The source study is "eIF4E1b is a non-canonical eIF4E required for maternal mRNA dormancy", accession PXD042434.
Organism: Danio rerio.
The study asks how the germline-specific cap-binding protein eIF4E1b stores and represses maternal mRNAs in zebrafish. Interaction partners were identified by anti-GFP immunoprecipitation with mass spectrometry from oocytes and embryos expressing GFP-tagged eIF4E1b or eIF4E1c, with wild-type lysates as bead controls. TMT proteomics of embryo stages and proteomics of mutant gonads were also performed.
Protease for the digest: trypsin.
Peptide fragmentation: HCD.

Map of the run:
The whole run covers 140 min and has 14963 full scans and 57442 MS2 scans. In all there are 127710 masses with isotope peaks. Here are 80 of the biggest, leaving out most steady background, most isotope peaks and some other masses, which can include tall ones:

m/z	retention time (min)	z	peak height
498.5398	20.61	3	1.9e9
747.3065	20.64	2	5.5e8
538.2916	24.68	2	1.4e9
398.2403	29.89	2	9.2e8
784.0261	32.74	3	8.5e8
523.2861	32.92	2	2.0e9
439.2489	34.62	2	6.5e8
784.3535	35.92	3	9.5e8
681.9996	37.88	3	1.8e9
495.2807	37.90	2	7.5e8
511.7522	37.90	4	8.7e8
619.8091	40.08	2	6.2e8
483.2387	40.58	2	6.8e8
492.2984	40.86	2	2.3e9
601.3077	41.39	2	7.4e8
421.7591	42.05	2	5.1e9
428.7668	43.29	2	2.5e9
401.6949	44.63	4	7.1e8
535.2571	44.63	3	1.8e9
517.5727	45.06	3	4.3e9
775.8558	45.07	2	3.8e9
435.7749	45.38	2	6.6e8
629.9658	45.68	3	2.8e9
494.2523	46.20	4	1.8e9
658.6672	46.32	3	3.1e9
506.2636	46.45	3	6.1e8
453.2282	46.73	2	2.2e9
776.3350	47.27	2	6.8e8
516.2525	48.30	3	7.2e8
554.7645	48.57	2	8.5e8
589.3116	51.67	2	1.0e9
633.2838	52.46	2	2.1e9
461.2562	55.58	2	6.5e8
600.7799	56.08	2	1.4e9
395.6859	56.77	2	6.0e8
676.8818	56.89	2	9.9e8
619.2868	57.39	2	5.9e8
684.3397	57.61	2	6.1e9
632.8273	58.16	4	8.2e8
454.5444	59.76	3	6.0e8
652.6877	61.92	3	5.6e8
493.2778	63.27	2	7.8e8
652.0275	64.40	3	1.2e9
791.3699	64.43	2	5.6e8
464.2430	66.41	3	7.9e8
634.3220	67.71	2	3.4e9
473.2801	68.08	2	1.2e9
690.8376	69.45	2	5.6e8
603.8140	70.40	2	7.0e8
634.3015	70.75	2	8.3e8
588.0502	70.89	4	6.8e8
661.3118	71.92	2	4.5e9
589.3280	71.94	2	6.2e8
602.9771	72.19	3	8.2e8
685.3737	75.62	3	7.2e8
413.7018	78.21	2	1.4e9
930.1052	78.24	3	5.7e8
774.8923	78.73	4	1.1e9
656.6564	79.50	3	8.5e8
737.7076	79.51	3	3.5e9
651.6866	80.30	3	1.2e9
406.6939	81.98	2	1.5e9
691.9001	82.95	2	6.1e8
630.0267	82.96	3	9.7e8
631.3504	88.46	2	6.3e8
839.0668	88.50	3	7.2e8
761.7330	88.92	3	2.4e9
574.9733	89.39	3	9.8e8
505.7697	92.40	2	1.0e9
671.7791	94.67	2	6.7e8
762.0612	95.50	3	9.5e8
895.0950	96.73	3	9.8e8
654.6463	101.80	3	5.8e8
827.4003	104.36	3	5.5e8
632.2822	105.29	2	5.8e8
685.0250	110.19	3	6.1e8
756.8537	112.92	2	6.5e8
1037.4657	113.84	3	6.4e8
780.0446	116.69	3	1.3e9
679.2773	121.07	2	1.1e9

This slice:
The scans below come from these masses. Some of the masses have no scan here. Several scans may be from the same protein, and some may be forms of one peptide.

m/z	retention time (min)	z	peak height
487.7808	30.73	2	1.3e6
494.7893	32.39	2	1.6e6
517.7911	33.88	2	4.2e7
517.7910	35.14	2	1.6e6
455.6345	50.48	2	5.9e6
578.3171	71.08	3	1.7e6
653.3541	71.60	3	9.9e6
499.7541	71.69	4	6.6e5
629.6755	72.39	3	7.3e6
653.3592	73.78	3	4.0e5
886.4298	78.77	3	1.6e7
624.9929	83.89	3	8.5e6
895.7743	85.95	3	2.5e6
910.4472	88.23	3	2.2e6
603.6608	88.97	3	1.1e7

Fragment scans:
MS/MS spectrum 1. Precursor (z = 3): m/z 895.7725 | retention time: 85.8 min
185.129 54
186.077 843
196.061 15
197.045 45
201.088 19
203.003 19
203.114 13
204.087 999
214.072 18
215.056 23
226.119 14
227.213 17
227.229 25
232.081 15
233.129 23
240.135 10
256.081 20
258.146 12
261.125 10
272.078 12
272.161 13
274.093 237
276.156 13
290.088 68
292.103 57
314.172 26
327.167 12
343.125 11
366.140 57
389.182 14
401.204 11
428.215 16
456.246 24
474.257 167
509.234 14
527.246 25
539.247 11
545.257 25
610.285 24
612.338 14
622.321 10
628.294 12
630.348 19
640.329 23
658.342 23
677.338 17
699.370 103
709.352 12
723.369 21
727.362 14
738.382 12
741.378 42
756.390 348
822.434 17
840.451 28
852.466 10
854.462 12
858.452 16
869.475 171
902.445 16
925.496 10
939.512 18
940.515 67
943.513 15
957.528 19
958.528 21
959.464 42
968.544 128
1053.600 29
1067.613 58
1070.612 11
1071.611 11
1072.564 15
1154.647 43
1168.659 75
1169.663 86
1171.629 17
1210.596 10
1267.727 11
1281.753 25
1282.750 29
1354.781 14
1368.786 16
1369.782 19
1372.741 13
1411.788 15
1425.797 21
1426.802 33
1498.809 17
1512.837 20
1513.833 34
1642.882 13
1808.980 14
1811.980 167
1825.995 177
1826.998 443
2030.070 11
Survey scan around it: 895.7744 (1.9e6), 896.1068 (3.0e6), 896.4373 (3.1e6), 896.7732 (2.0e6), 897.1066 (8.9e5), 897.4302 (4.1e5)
Interpreted peaks:
y2	276.156
y4	474.257
y6	699.370
y7	756.390
y8	869.475
y9	968.544
y10	1067.613
y11	1168.659
y12	1281.753
y13	1368.786
y14	1425.797
y15	1512.837
b2	185.129
b3	314.172
b4	401.204
b6	545.257
b7	658.342
b9	858.452
b10	957.528
b11	1070.612
y2-H2O	258.146
y4-H2O	456.246
y7-H2O	738.382
b6-H2O	527.246
b7-H2O	640.329
b8-H2O	741.378
b9-H2O	840.451
b10-H2O	939.512
a7	630.348
HexNAc-H2O oxonium	186.077
HexNAc oxonium	204.087
NeuAc-H2O oxonium	274.093
NeuAc oxonium	292.103
HexHexNAc oxonium	366.140
Y0	1825.995
internal-AE	201.088
internal-PQ	226.119
internal-QPT	327.167
b10 isotope	958.528
b11 isotope	1071.611
y11 isotope	1169.663
y12 isotope	1282.750
y13 isotope	1369.782
y14 isotope	1426.802
y15 isotope	1513.833
ID: LAESGSLTVVLGPQPTEK and O-linked sugar of composition HexNAc2Hex1NeuAc1 (+859.307 Da), position not fixed by the fragments 0.90

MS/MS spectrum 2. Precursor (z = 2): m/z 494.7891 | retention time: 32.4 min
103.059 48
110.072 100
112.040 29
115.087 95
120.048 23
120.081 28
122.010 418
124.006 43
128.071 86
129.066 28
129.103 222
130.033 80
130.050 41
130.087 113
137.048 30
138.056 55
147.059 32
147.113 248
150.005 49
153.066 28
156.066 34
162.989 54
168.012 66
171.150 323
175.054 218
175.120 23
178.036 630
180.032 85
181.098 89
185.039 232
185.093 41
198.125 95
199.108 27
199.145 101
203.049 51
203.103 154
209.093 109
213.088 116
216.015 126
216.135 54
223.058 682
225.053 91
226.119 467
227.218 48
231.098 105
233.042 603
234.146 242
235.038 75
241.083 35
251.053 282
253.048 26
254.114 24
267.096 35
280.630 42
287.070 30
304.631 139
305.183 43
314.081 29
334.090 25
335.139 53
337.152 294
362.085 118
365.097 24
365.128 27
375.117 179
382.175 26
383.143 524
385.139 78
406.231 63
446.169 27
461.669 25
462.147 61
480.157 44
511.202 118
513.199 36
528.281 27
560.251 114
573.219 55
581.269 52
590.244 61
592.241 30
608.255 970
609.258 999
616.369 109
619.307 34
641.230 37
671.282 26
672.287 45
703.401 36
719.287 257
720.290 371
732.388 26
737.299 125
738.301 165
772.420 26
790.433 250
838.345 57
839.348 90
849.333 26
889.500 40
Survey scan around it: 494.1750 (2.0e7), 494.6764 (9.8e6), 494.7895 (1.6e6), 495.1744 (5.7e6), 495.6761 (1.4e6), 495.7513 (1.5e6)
Interpreted peaks:
y1	147.113
y3	305.183
y4	406.231
y6	616.369
y7	703.401
y8	790.433
y9	889.500
b2	199.145
y1-H2O	129.103
y1-NH3	130.087
y8-H2O	772.420
a2	171.150
ID: VVSSPLTTGK 0.90

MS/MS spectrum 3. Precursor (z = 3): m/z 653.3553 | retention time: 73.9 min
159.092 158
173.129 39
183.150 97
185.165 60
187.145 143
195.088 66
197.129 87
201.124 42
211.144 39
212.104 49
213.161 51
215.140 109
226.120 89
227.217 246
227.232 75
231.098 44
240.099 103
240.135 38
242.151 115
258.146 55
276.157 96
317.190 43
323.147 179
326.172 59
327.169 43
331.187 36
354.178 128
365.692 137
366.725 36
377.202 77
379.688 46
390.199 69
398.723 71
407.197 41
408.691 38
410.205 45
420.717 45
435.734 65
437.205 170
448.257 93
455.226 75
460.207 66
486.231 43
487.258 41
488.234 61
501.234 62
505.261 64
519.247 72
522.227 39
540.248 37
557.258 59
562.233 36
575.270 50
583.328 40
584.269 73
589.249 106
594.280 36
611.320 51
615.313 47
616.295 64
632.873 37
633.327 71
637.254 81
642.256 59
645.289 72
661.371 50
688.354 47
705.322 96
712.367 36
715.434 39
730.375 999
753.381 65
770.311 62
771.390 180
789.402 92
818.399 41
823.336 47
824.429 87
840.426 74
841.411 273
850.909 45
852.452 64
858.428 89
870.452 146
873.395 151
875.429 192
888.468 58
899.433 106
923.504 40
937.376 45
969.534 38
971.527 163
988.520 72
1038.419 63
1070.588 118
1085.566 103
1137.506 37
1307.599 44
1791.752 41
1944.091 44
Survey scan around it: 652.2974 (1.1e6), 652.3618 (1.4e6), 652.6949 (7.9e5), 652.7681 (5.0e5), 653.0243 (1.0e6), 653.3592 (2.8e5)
Interpreted peaks:
y2	276.157
y3	377.202
y4	505.261
y5	633.327
y6	730.375
y6++	365.692
y7	858.428
y8	971.527
y9	1070.588
b2	215.140
b5	488.234
b6	575.270
b7	688.354
b8	789.402
b9	888.468
y2-H2O	258.146
y4-H2O	487.258
y5-H2O	615.313
y5-NH3	616.295
y6-H2O	712.367
y7-H2O	840.426
y7-NH3	841.411
y7-H2O++	420.717
b2-H2O	197.129
b3-H2O	326.172
b6-H2O	557.258
b8-H2O	771.390
b9-H2O	870.452
b10-H2O	969.534
a2	187.145
internal-SL-CO	173.129
internal-VL-CO	185.165
internal-SL	201.124
internal-VL	213.161
internal-QP	226.120
internal-TE	231.098
internal-LQ	242.151
internal-QPQ	354.178
internal-PQQT	455.226
internal-PQQTE	584.269
ID: LTESGSLTVVLQPQQTEK 0.99

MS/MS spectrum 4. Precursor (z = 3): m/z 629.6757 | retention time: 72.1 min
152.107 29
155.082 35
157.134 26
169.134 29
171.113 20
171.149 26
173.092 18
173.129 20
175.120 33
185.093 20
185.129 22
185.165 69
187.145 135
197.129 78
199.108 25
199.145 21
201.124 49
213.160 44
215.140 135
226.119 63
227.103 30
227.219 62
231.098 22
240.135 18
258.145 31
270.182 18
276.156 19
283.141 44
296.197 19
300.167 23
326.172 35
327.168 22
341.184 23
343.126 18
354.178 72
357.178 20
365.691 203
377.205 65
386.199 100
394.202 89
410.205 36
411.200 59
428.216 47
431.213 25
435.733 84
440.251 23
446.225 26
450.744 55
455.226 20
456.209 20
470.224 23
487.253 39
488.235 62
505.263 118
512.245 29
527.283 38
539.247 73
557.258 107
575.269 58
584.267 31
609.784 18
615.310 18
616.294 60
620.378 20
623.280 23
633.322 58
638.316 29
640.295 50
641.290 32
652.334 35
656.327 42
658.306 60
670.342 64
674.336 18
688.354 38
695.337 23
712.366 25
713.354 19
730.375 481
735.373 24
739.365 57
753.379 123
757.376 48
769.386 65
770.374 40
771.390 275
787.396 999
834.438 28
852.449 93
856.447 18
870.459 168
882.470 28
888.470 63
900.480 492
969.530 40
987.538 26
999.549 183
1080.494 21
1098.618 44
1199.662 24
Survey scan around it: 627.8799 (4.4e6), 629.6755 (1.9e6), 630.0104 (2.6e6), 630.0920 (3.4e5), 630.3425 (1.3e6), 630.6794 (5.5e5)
Interpreted peaks:
y2	276.156
y3	377.205
y4	505.263
y5	633.322
y6	730.375
y6++	365.691
y7	787.396
y7++	394.202
y8	900.480
y8++	450.744
y9	999.549
y10	1098.618
y11	1199.662
b2	215.140
b4	431.213
b5	488.235
b6	575.269
b7	688.354
b9	888.470
b10	987.538
y2-H2O	258.145
y4-H2O	487.253
y5-H2O	615.310
y5-NH3	616.294
y6-H2O	712.366
y6-NH3	713.354
y6-NH3++	357.178
y7-H2O	769.386
y7-NH3	770.374
y8-H2O	882.470
b2-H2O	197.129
b3-H2O	326.172
b5-H2O	470.224
b6-H2O	557.258
b7-H2O	670.342
b8-H2O	771.390
b9-H2O	870.459
b10-H2O	969.530
a2	187.145
internal-GP	155.082
internal-LG	171.113
internal-VV-CO	171.149
internal-SL-CO	173.129
internal-VL-CO	185.165
internal-VV	199.145
internal-SL	201.124
internal-VL	213.160
internal-PQ	226.119
internal-TE	231.098
internal-VLG	270.182
internal-GPQ	283.141
internal-PQQ	354.178
internal-GPQQ	411.200
internal-PQQT	455.226
internal-PQQTE	584.267
ID: LTESGSLTVVLGPQQTEK 0.99

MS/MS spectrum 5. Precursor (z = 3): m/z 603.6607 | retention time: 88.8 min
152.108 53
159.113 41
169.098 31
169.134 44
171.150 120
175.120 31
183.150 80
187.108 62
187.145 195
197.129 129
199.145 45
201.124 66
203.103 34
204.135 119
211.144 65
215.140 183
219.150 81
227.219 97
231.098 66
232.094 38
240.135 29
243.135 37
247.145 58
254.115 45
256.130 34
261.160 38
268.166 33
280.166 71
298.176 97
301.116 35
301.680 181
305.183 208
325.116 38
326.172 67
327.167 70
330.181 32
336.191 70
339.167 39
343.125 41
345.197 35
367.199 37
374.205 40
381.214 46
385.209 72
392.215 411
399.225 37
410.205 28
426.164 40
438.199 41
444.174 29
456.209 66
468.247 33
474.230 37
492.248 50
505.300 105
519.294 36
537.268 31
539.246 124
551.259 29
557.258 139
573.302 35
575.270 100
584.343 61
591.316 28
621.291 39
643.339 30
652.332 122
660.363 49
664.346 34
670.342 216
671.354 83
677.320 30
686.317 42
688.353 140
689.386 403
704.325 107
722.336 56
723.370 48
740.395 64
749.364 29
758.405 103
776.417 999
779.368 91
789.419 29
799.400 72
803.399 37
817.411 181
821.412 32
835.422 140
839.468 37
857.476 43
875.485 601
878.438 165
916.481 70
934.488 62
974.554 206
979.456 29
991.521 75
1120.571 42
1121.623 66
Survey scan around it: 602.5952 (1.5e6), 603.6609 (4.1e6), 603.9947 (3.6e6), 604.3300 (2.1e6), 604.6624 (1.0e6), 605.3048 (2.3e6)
Interpreted peaks:
y2	204.135
y3	305.183
y4	392.215
y5	505.300
y6++	301.680
y7	689.386
y7++	345.197
y8	776.417
y9	875.485
y10	974.554
y11	1121.623
b2	215.140
b6	575.270
b7	688.353
b8	835.422
b9	934.488
y2-NH3	187.108
y4-H2O	374.205
y6-H2O	584.343
y7-H2O++	336.191
y8-H2O	758.405
y9-H2O	857.476
b2-H2O	197.129
b3-H2O	326.172
b6-H2O	557.258
b7-H2O	670.342
b8-H2O	817.411
b9-H2O	916.481
a2	187.145
internal-VV-CO	171.150
internal-PL-CO	183.150
internal-VV	199.145
internal-SL	201.124
internal-TE-CO	203.103
internal-PL	211.144
internal-FV-CO	219.150
internal-TE	231.098
internal-SGS	232.094
internal-FV	247.145
internal-LF	261.160
internal-SPL-H2O	280.166
internal-SPL	298.176
internal-SSPL	385.209
internal-PLST	399.225
ID: LTESGSLFVVSSPLSTGK 0.99

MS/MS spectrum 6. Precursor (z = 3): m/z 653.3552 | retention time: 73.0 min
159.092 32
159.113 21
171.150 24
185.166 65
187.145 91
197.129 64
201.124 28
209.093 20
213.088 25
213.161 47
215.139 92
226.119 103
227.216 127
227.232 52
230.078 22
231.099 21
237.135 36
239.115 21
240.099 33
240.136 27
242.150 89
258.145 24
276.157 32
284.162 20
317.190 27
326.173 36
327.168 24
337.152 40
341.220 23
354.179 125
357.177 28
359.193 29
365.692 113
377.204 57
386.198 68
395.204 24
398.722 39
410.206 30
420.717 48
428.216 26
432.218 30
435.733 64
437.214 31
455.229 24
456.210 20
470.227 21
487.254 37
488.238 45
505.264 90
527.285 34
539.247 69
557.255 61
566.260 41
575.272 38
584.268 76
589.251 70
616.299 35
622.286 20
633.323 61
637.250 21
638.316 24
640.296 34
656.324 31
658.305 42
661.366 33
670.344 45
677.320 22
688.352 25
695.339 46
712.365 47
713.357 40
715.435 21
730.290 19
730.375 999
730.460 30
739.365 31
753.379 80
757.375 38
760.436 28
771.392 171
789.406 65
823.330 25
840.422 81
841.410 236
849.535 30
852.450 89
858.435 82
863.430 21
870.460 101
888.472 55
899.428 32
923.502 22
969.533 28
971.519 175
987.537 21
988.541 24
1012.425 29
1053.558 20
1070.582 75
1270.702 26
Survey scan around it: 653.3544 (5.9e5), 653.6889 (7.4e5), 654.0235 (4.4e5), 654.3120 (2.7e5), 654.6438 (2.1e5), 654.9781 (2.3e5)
The same precursor as scan 3. Shared peaks include that scan's y3, y4, y5, y6, y6++, y7, y8 and y9.
Interpreted peaks:
y2	276.157
y3	377.204
y4	505.264
y5	633.323
y6	730.375
y6++	365.692
y7	858.435
y8	971.519
y9	1070.582
y11	1270.702
b2	215.139
b5	488.238
b6	575.272
b7	688.352
b8	789.406
b9	888.472
b10	987.537
y2-H2O	258.145
y3-H2O	359.193
y4-H2O	487.254
y5-NH3	616.299
y6-H2O	712.365
y6-NH3	713.357
y6-NH3++	357.177
y7-H2O	840.422
y7-NH3	841.410
y7-H2O++	420.717
y9-NH3	1053.558
y9-NH3++	527.285
b2-H2O	197.129
b3-H2O	326.173
b5-H2O	470.227
b6-H2O	557.255
b7-H2O	670.344
b8-H2O	771.392
b9-H2O	870.460
b10-H2O	969.533
a2	187.145
internal-VL-CO	185.166
internal-SL	201.124
internal-TE-H2O	213.088
internal-VL	213.161
internal-QP	226.119
internal-TE	231.099
internal-LQ	242.150
internal-VLQ	341.220
internal-QPQ	354.179
internal-PQQT	455.229
internal-PQQTE	584.268
b10 isotope	988.541
ID: LTESGSLTVVLQPQQTEK 0.99

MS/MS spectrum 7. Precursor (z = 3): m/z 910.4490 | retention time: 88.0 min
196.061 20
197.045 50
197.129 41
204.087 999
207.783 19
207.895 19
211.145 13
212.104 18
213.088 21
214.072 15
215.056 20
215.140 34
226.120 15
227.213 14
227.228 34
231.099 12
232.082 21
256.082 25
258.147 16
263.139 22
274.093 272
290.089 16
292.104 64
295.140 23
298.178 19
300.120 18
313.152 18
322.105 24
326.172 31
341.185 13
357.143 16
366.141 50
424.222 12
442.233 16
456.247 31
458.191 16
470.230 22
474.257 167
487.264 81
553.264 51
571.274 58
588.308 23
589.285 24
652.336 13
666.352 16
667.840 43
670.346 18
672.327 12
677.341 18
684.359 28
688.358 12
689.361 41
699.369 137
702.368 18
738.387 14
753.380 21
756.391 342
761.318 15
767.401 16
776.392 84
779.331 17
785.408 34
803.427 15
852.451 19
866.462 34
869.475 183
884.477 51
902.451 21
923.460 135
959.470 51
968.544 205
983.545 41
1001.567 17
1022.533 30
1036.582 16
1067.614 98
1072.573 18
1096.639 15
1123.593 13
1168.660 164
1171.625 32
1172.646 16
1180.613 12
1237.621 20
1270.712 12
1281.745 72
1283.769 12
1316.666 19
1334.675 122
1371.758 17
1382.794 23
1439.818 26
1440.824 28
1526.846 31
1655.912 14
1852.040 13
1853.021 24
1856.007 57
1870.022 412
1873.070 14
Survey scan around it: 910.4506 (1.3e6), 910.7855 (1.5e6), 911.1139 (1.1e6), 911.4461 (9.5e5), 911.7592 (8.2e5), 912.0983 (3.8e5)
Interpreted peaks:
y4	474.257
y6	699.369
y7	756.391
y8	869.475
y9	968.544
y10	1067.614
y11	1168.660
y12	1281.745
y13	1382.794
y14	1439.818
y15	1526.846
b2	215.140
b6	589.285
b7	702.368
y2-H2O	258.147
y4-H2O	456.247
y6-H2O++	341.185
y7-H2O	738.387
y8-NH3	852.451
b2-H2O	197.129
b3-H2O	326.172
b5-H2O	470.230
b6-H2O	571.274
b7-H2O	684.359
b8-H2O	785.408
b9-H2O	884.477
b10-H2O	983.545
HexNAc oxonium	204.087
NeuAc-H2O oxonium	274.093
NeuAc oxonium	292.104
HexHexNAc oxonium	366.141
Y0	1870.022
internal-TE-H2O	213.088
internal-PQ	226.120
internal-TE	231.099
internal-PQPT	424.222
internal-PQPTE	553.264
y14 isotope	1440.824
ID: LTESGTLTVVLGPQPTEK with O-linked sugar of composition HexNAc2Hex1NeuAc1 (+859.307 Da); the site is not settled 0.90

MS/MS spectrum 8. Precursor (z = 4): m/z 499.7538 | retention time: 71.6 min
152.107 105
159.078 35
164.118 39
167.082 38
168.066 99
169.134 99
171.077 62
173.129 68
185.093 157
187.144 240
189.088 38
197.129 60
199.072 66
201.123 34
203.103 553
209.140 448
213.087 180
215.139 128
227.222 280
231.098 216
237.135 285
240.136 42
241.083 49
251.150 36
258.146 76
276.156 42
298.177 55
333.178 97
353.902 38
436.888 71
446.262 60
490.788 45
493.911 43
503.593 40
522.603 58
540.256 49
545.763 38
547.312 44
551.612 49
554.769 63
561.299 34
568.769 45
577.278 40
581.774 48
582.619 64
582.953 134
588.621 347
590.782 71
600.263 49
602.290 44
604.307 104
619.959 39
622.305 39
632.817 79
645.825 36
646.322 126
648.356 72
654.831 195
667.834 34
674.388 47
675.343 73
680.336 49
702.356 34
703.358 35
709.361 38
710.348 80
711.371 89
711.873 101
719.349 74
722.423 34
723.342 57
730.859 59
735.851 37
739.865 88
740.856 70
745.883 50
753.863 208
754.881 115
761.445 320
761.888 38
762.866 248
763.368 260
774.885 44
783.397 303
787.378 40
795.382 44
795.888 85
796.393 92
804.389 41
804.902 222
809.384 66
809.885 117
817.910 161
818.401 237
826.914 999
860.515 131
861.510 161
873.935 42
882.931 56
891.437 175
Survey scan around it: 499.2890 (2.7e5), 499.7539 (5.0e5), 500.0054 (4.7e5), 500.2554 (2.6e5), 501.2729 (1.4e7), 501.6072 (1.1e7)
Interpreted peaks: none
ID: not identified

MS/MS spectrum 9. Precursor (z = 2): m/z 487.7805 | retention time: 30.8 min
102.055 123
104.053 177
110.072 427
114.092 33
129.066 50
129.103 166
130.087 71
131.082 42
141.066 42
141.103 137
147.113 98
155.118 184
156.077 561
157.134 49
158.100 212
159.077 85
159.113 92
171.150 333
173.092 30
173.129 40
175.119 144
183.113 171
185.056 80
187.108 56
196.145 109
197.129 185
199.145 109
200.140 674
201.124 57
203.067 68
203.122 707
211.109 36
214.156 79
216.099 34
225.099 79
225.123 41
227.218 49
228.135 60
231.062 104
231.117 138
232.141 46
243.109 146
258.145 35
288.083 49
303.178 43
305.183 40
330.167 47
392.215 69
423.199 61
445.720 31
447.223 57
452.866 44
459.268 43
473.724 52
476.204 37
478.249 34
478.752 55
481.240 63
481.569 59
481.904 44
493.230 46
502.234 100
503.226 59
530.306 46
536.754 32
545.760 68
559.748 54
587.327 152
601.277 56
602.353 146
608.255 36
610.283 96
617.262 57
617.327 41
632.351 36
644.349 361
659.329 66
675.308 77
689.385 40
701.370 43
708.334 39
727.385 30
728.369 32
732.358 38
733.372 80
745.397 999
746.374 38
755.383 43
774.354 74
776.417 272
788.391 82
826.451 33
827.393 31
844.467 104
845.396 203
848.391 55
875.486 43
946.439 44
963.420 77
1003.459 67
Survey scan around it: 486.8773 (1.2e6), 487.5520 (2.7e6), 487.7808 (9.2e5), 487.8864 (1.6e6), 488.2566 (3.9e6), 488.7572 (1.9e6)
Relative to scan 5, this peptide measures about 834.41 Da lighter. Shared peaks include that scan's y3, y4, y7, y8 and y9.
Interpreted peaks:
y1	147.113
y3	305.183
y4	392.215
y6	602.353
y7	689.385
y8	776.417
y9	875.486
b2	199.145
y1-H2O	129.103
y1-NH3	130.087
y2-NH3	187.108
a2	171.150
ID: VVSSPLSTGK 0.90

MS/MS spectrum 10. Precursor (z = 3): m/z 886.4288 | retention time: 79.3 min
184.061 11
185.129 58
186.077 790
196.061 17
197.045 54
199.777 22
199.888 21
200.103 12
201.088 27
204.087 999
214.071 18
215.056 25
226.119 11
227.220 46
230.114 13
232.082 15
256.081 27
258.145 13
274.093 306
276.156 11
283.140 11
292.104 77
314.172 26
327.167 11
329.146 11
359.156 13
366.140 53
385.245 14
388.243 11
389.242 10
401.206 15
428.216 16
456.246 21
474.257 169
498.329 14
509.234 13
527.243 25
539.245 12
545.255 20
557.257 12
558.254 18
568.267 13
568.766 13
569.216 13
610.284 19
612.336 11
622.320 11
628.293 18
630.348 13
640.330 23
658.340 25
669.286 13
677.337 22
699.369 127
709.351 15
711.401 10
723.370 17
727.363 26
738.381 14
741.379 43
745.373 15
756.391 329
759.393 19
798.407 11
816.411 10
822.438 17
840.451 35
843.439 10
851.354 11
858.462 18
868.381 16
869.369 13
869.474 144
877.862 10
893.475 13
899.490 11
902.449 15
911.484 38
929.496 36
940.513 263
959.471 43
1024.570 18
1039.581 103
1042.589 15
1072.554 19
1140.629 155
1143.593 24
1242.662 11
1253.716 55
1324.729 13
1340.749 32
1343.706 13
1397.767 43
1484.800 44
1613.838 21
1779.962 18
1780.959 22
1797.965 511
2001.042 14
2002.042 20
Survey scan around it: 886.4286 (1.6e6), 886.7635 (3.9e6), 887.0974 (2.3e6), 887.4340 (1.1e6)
Interpreted peaks:
y2	276.156
y4	474.257
y6	699.369
y7	756.391
y8	869.474
y9	940.513
y10	1039.581
y11	1140.629
y12	1253.716
y13	1340.749
y14	1397.767
y15	1484.800
y16	1613.838
b2	185.129
b3	314.172
b4	401.206
b6	545.255
b7	658.340
b8	759.393
b9	858.462
b10	929.496
b11	1042.589
y2-H2O	258.145
y4-H2O	456.246
y7-H2O	738.381
b6-H2O	527.243
b7-H2O	640.330
b8-H2O	741.379
b9-H2O	840.451
b10-H2O	911.484
b11-H2O	1024.570
a7	630.348
HexNAc-H2O oxonium	186.077
HexNAc oxonium	204.087
NeuAc-H2O oxonium	274.093
NeuAc oxonium	292.104
HexHexNAc oxonium	366.140
Y0++	899.490
Y0	1797.965
Y1	2001.042
internal-AE	201.088
internal-PQ	226.119
internal-GPQ	283.140
internal-QPT	327.167
internal-LTVA	385.245
Y1 isotope	2002.042
ID: LAESGSLTVALGPQPTEK with O-linked sugar of composition HexNAc2Hex1NeuAc1 (+859.307 Da); the site is not settled 0.90

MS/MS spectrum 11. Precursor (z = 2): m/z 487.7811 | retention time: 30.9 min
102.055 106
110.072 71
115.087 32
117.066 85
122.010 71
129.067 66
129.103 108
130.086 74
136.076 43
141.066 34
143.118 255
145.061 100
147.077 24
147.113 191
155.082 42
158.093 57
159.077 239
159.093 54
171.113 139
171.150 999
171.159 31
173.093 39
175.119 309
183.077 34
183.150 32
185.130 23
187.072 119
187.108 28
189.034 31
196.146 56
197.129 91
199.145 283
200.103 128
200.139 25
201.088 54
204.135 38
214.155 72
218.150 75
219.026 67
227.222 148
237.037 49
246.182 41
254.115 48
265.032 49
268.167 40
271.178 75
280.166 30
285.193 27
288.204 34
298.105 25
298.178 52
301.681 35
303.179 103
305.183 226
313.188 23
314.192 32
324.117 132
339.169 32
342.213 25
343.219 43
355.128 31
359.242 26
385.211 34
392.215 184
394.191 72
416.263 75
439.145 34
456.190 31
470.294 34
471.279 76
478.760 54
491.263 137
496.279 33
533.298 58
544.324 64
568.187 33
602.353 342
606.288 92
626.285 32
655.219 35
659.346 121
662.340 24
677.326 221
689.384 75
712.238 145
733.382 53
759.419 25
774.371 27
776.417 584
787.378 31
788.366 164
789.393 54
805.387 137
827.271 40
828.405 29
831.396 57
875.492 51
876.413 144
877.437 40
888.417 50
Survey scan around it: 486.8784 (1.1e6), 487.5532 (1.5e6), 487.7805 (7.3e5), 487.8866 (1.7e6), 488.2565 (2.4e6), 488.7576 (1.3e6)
Same precursor as scan 9 and at about the same time. The peaks in common include that scan's b2, y1, y3, y4, y6, y7, y8 and y9.
Interpreted peaks:
y1	147.113
y2	204.135
y3	305.183
y4	392.215
y6	602.353
y6++	301.681
y7	689.384
y8	776.417
y9	875.492
b2	199.145
y1-H2O	129.103
y1-NH3	130.086
y2-NH3	187.108
b3-H2O	268.167
a2	171.150
internal-SPL-H2O	280.166
internal-SPL	298.178
internal-SSPL	385.211
ID: VVSSPLSTGK 0.99

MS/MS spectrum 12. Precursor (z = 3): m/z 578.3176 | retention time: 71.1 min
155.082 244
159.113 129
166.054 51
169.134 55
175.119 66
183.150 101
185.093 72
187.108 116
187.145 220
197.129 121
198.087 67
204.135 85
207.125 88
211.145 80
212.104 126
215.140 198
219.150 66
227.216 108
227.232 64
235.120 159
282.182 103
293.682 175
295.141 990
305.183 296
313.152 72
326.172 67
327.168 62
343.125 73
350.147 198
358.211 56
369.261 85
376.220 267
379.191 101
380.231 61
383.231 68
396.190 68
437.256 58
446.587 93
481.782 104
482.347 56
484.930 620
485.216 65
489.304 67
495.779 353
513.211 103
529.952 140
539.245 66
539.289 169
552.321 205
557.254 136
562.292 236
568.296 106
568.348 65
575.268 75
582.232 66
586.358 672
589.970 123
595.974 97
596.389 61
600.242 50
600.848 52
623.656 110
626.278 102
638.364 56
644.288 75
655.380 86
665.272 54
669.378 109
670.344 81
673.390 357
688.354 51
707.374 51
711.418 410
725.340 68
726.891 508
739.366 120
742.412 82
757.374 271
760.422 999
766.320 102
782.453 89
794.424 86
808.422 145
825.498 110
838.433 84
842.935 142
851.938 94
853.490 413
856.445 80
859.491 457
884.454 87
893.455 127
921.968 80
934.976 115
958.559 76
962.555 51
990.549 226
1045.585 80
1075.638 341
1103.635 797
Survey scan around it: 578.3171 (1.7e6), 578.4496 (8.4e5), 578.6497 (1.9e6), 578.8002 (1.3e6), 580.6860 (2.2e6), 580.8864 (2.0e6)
Interpreted peaks:
y2	204.135
y3	305.183
y4	376.220
y5	489.304
y6	586.358
y6++	293.682
y7	673.390
y8	760.422
y9	859.491
y10	958.559
y11	1045.585
b2	215.140
b6	575.268
b7	688.354
y2-NH3	187.108
y4-H2O	358.211
y6-H2O	568.348
y7-H2O	655.380
y8-H2O	742.412
b2-H2O	197.129
b3-H2O	326.172
b6-H2O	557.254
b7-H2O	670.344
b8-H2O	757.374
b9-H2O	856.445
a2	187.145
internal-PLA	282.182
internal-PLAT	383.231
ID: LTESGSLSVVSSPLATGK 0.99

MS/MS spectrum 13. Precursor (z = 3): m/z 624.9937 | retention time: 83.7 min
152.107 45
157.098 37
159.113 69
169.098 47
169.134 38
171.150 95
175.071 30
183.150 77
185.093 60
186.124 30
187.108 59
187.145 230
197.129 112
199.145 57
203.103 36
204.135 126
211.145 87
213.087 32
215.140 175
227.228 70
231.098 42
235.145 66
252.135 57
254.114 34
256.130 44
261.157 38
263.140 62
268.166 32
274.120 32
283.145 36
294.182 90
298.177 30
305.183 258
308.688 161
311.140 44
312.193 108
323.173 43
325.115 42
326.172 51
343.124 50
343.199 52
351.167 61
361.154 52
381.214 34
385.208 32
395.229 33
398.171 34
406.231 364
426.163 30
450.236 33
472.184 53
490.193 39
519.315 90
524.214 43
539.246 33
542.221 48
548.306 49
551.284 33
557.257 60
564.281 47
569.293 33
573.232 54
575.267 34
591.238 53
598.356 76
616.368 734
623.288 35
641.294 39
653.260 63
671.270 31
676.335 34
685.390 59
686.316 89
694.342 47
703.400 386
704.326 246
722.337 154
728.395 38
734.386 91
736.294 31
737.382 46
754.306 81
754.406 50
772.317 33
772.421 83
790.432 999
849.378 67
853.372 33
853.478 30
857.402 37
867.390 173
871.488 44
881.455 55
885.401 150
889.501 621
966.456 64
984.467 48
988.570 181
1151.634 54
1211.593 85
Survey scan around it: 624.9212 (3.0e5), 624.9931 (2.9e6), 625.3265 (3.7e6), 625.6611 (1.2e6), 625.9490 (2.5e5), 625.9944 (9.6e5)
Relative to scan 2, this peptide measures about 884.40 Da heavier. Shared peaks include that scan's y3, y4, y6, y7, y8 and y9.
Interpreted peaks:
y2	204.135
y3	305.183
y4	406.231
y5	519.315
y6	616.368
y6++	308.688
y7	703.400
y8	790.432
y9	889.501
y10	988.570
y11	1151.634
b2	215.140
b6	575.267
b7	722.337
b8	885.401
b9	984.467
y2-H2O	186.124
y2-NH3	187.108
y6-H2O	598.356
y7-H2O	685.390
y7-H2O++	343.199
y8-H2O	772.421
y9-H2O	871.488
b2-H2O	197.129
b3-H2O	326.172
b6-H2O	557.257
b7-H2O	704.326
b8-H2O	867.390
b9-H2O	966.456
a2	187.145
a7	694.342
a8	857.402
internal-SP-CO	157.098
internal-VV-CO	171.150
internal-SS	175.071
internal-PL-CO	183.150
internal-SP	185.093
internal-VV	199.145
internal-TT	203.103
internal-PL	211.145
internal-TE-H2O	213.087
internal-TE	231.098
internal-YV-CO	235.145
internal-YV	263.140
internal-FY-CO	283.145
internal-PLT-H2O	294.182
internal-SPL	298.177
internal-FY	311.140
internal-PLT	312.193
internal-SSPL	385.208
internal-SFY	398.171
ID: LTESGSFYVVSSPLTTGK 0.99
Probably co-isolated: EPAAFWSSLGGK (2+), giving y3 261.157, y6 548.306, y7 734.386, y8 881.455

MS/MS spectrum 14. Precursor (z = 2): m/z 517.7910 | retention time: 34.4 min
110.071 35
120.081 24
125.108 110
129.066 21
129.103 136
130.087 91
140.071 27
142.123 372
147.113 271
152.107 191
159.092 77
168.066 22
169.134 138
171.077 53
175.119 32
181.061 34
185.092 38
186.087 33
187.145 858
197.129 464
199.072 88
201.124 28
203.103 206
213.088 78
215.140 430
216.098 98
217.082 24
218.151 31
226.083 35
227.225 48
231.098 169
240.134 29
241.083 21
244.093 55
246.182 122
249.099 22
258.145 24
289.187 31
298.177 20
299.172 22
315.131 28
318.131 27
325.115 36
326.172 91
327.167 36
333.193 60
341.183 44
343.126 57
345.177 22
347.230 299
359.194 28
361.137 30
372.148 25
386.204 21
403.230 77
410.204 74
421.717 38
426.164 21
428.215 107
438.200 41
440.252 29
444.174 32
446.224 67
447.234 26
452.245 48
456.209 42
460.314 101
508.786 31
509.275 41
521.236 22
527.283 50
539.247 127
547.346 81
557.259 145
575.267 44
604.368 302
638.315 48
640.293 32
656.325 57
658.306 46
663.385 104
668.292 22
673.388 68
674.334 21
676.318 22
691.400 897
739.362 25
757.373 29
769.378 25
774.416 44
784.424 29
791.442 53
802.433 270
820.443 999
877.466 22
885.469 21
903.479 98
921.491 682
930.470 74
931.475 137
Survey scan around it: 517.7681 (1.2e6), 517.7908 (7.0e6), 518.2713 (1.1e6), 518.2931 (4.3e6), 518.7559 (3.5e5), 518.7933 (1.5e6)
Interpreted peaks:
y1	147.113
y2	246.182
y3	347.230
y4	460.314
y5	547.346
y6	604.368
y7	691.400
y8	820.443
y9	921.491
b2	215.140
b6	575.267
y1-H2O	129.103
y1-NH3	130.087
y7-H2O	673.388
y8-H2O	802.433
y9-H2O	903.479
y9-H2O++	452.245
b2-H2O	197.129
b3-H2O	326.172
b6-H2O	557.259
a2	187.145
precursor-H2O++	508.786
precursor-NH3++	509.275
internal-ES-H2O	199.072
internal-SL	201.124
internal-TE-CO	203.103
internal-TE-H2O	213.088
internal-ES	217.082
internal-TE	231.098
internal-GSL-H2O	240.134
internal-GSL	258.145
internal-TES	318.131
internal-SGSL	345.177
internal-GSLT	359.194
internal-ESGS	361.137
ID: LTESGSLTVK 0.99

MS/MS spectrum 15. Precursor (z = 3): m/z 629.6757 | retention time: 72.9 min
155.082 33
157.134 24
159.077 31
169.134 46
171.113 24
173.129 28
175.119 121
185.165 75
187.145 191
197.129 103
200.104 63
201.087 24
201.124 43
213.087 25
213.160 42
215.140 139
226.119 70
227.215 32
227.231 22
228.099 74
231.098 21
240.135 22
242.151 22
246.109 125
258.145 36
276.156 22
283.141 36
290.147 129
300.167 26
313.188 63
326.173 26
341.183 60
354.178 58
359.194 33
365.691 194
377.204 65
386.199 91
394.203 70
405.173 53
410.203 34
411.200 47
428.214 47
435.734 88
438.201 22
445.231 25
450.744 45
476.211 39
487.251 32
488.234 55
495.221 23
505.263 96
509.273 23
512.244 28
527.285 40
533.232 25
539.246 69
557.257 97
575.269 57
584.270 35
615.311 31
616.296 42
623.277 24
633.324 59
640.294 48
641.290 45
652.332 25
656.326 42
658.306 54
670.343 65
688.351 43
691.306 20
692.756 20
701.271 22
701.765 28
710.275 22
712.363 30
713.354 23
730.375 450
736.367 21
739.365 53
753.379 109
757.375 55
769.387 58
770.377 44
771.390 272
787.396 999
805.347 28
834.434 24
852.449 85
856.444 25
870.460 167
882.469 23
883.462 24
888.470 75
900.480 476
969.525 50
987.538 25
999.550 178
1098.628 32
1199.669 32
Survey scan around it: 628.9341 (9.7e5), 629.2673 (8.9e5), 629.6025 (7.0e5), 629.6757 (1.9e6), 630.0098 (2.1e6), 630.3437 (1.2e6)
The same precursor as scan 4. The peaks in common include that scan's y6++, y7, y7++, y8, y8++, y9, y10 and y11.
Interpreted peaks:
y2	276.156
y3	377.204
y4	505.263
y5	633.324
y6	730.375
y6++	365.691
y7	787.396
y7++	394.203
y8	900.480
y8++	450.744
y9	999.550
y10	1098.628
y11	1199.669
b2	215.140
b5	488.234
b6	575.269
b7	688.351
b9	888.470
b10	987.538
y2-H2O	258.145
y3-H2O	359.194
y4-H2O	487.251
y5-H2O	615.311
y5-NH3	616.296
y6-H2O	712.363
y6-NH3	713.354
y7-H2O	769.387
y7-NH3	770.377
y8-H2O	882.469
y8-NH3	883.462
b2-H2O	197.129
b3-H2O	326.173
b6-H2O	557.257
b7-H2O	670.343
b8-H2O	771.390
b9-H2O	870.460
b10-H2O	969.525
a2	187.145
internal-GP	155.082
internal-LG	171.113
internal-SL-CO	173.129
internal-VL-CO	185.165
internal-SL	201.124
internal-TE-H2O	213.087
internal-VL	213.160
internal-PQ	226.119
internal-TE	231.098
internal-GPQ	283.141
internal-PQQ	354.178
internal-GPQQ	411.200
internal-PQQTE	584.270
ID: LTESGSLTVVLGPQQTEK 0.99

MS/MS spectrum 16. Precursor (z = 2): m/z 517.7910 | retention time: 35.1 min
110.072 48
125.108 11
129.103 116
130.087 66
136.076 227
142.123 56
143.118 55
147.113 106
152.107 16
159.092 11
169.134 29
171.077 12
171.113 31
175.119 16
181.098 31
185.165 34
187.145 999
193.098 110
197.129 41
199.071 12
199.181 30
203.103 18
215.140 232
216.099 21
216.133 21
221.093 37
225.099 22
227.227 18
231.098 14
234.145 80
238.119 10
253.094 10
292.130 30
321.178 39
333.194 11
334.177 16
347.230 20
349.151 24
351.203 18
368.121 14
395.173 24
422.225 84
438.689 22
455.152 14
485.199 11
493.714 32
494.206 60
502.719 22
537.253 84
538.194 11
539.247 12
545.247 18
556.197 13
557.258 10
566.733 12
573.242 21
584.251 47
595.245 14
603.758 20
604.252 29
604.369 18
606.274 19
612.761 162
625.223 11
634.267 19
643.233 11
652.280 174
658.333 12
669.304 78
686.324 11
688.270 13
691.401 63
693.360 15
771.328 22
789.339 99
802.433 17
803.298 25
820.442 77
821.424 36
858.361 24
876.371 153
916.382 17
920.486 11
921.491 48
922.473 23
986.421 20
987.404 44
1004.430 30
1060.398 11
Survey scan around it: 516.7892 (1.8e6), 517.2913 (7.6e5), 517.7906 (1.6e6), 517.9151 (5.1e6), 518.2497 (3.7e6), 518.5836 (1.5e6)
The same precursor as scan 14. Recurring here: scan 14's b2, y1, y3, y6, y7, y8 and y9.
Interpreted peaks:
y1	147.113
y3	347.230
y6	604.369
y7	691.401
y8	820.442
y9	921.491
b2	215.140
y1-H2O	129.103
y1-NH3	130.087
y8-H2O	802.433
b2-H2O	197.129
b6-H2O	557.258
a2	187.145
ID: LTESGSLTVK 0.99
Probably co-isolated: TLIGYQSHDDTSSK (3+), giving y2 234.145, y3 321.178, y4 422.225, y5 537.253, y6 652.280, y7 789.339, y8 876.371, y9 1004.430

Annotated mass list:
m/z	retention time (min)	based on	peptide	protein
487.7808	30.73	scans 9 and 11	VVSSPLSTGK	Uncharacterized protein (A0AC58IMU3)
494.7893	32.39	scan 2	VVSSPLTTGK	Uncharacterized protein (A0AC58IMU3)
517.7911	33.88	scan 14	LTESGSLTVK	Uncharacterized protein (A0AC58IMU3)
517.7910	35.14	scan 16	LTESGSLTVK	Uncharacterized protein (A0AC58IMU3)
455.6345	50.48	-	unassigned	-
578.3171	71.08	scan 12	LTESGSLSVVSSPLATGK	Uncharacterized protein (A0AC58IMU3)
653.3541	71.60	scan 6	LTESGSLTVVLQPQQTEK	Uncharacterized protein (A0AC58IMU3)
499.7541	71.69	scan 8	unassigned	-
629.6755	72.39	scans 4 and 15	LTESGSLTVVLGPQQTEK	Uncharacterized protein (A0AC58IMU3)
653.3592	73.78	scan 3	LTESGSLTVVLQPQQTEK	Uncharacterized protein (A0AC58IMU3)
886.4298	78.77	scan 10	LAESGSLTVALGPQPTEK plus O-linked sugar of composition HexNAc2Hex1NeuAc1 (+859.307 Da), site not determined	Uncharacterized protein (A0AC58IMU3)
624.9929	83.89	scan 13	LTESGSFYVVSSPLTTGK	Uncharacterized protein (A0AC58IMU3)
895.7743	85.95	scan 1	LAESGSLTVVLGPQPTEK + O-linked sugar of composition HexNAc2Hex1NeuAc1 (+859.307 Da) (site open)	Uncharacterized protein (A0AC58IMU3)
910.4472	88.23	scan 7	LTESGTLTVVLGPQPTEK, carrying O-linked sugar of composition HexNAc2Hex1NeuAc1 (+859.307 Da) at an undetermined site	Uncharacterized protein (A0AC58IMU3)
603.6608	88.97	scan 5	LTESGSLFVVSSPLSTGK	Uncharacterized protein (A0AC58IMU3)

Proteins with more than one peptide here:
- Scans 1, 2, 3, 4, 5, 6, 7, 9, 10, 11, 12, 13, 14, 15 and 16: 11 peptides of Uncharacterized protein (LOC108179134, A0AC58IMU3). These scans cover residues 1421-1430, 1469-1504, 1559-1576, 1595-1612, 1901-1918, 2009-2026 and 2060-2095 of its 2209 residues.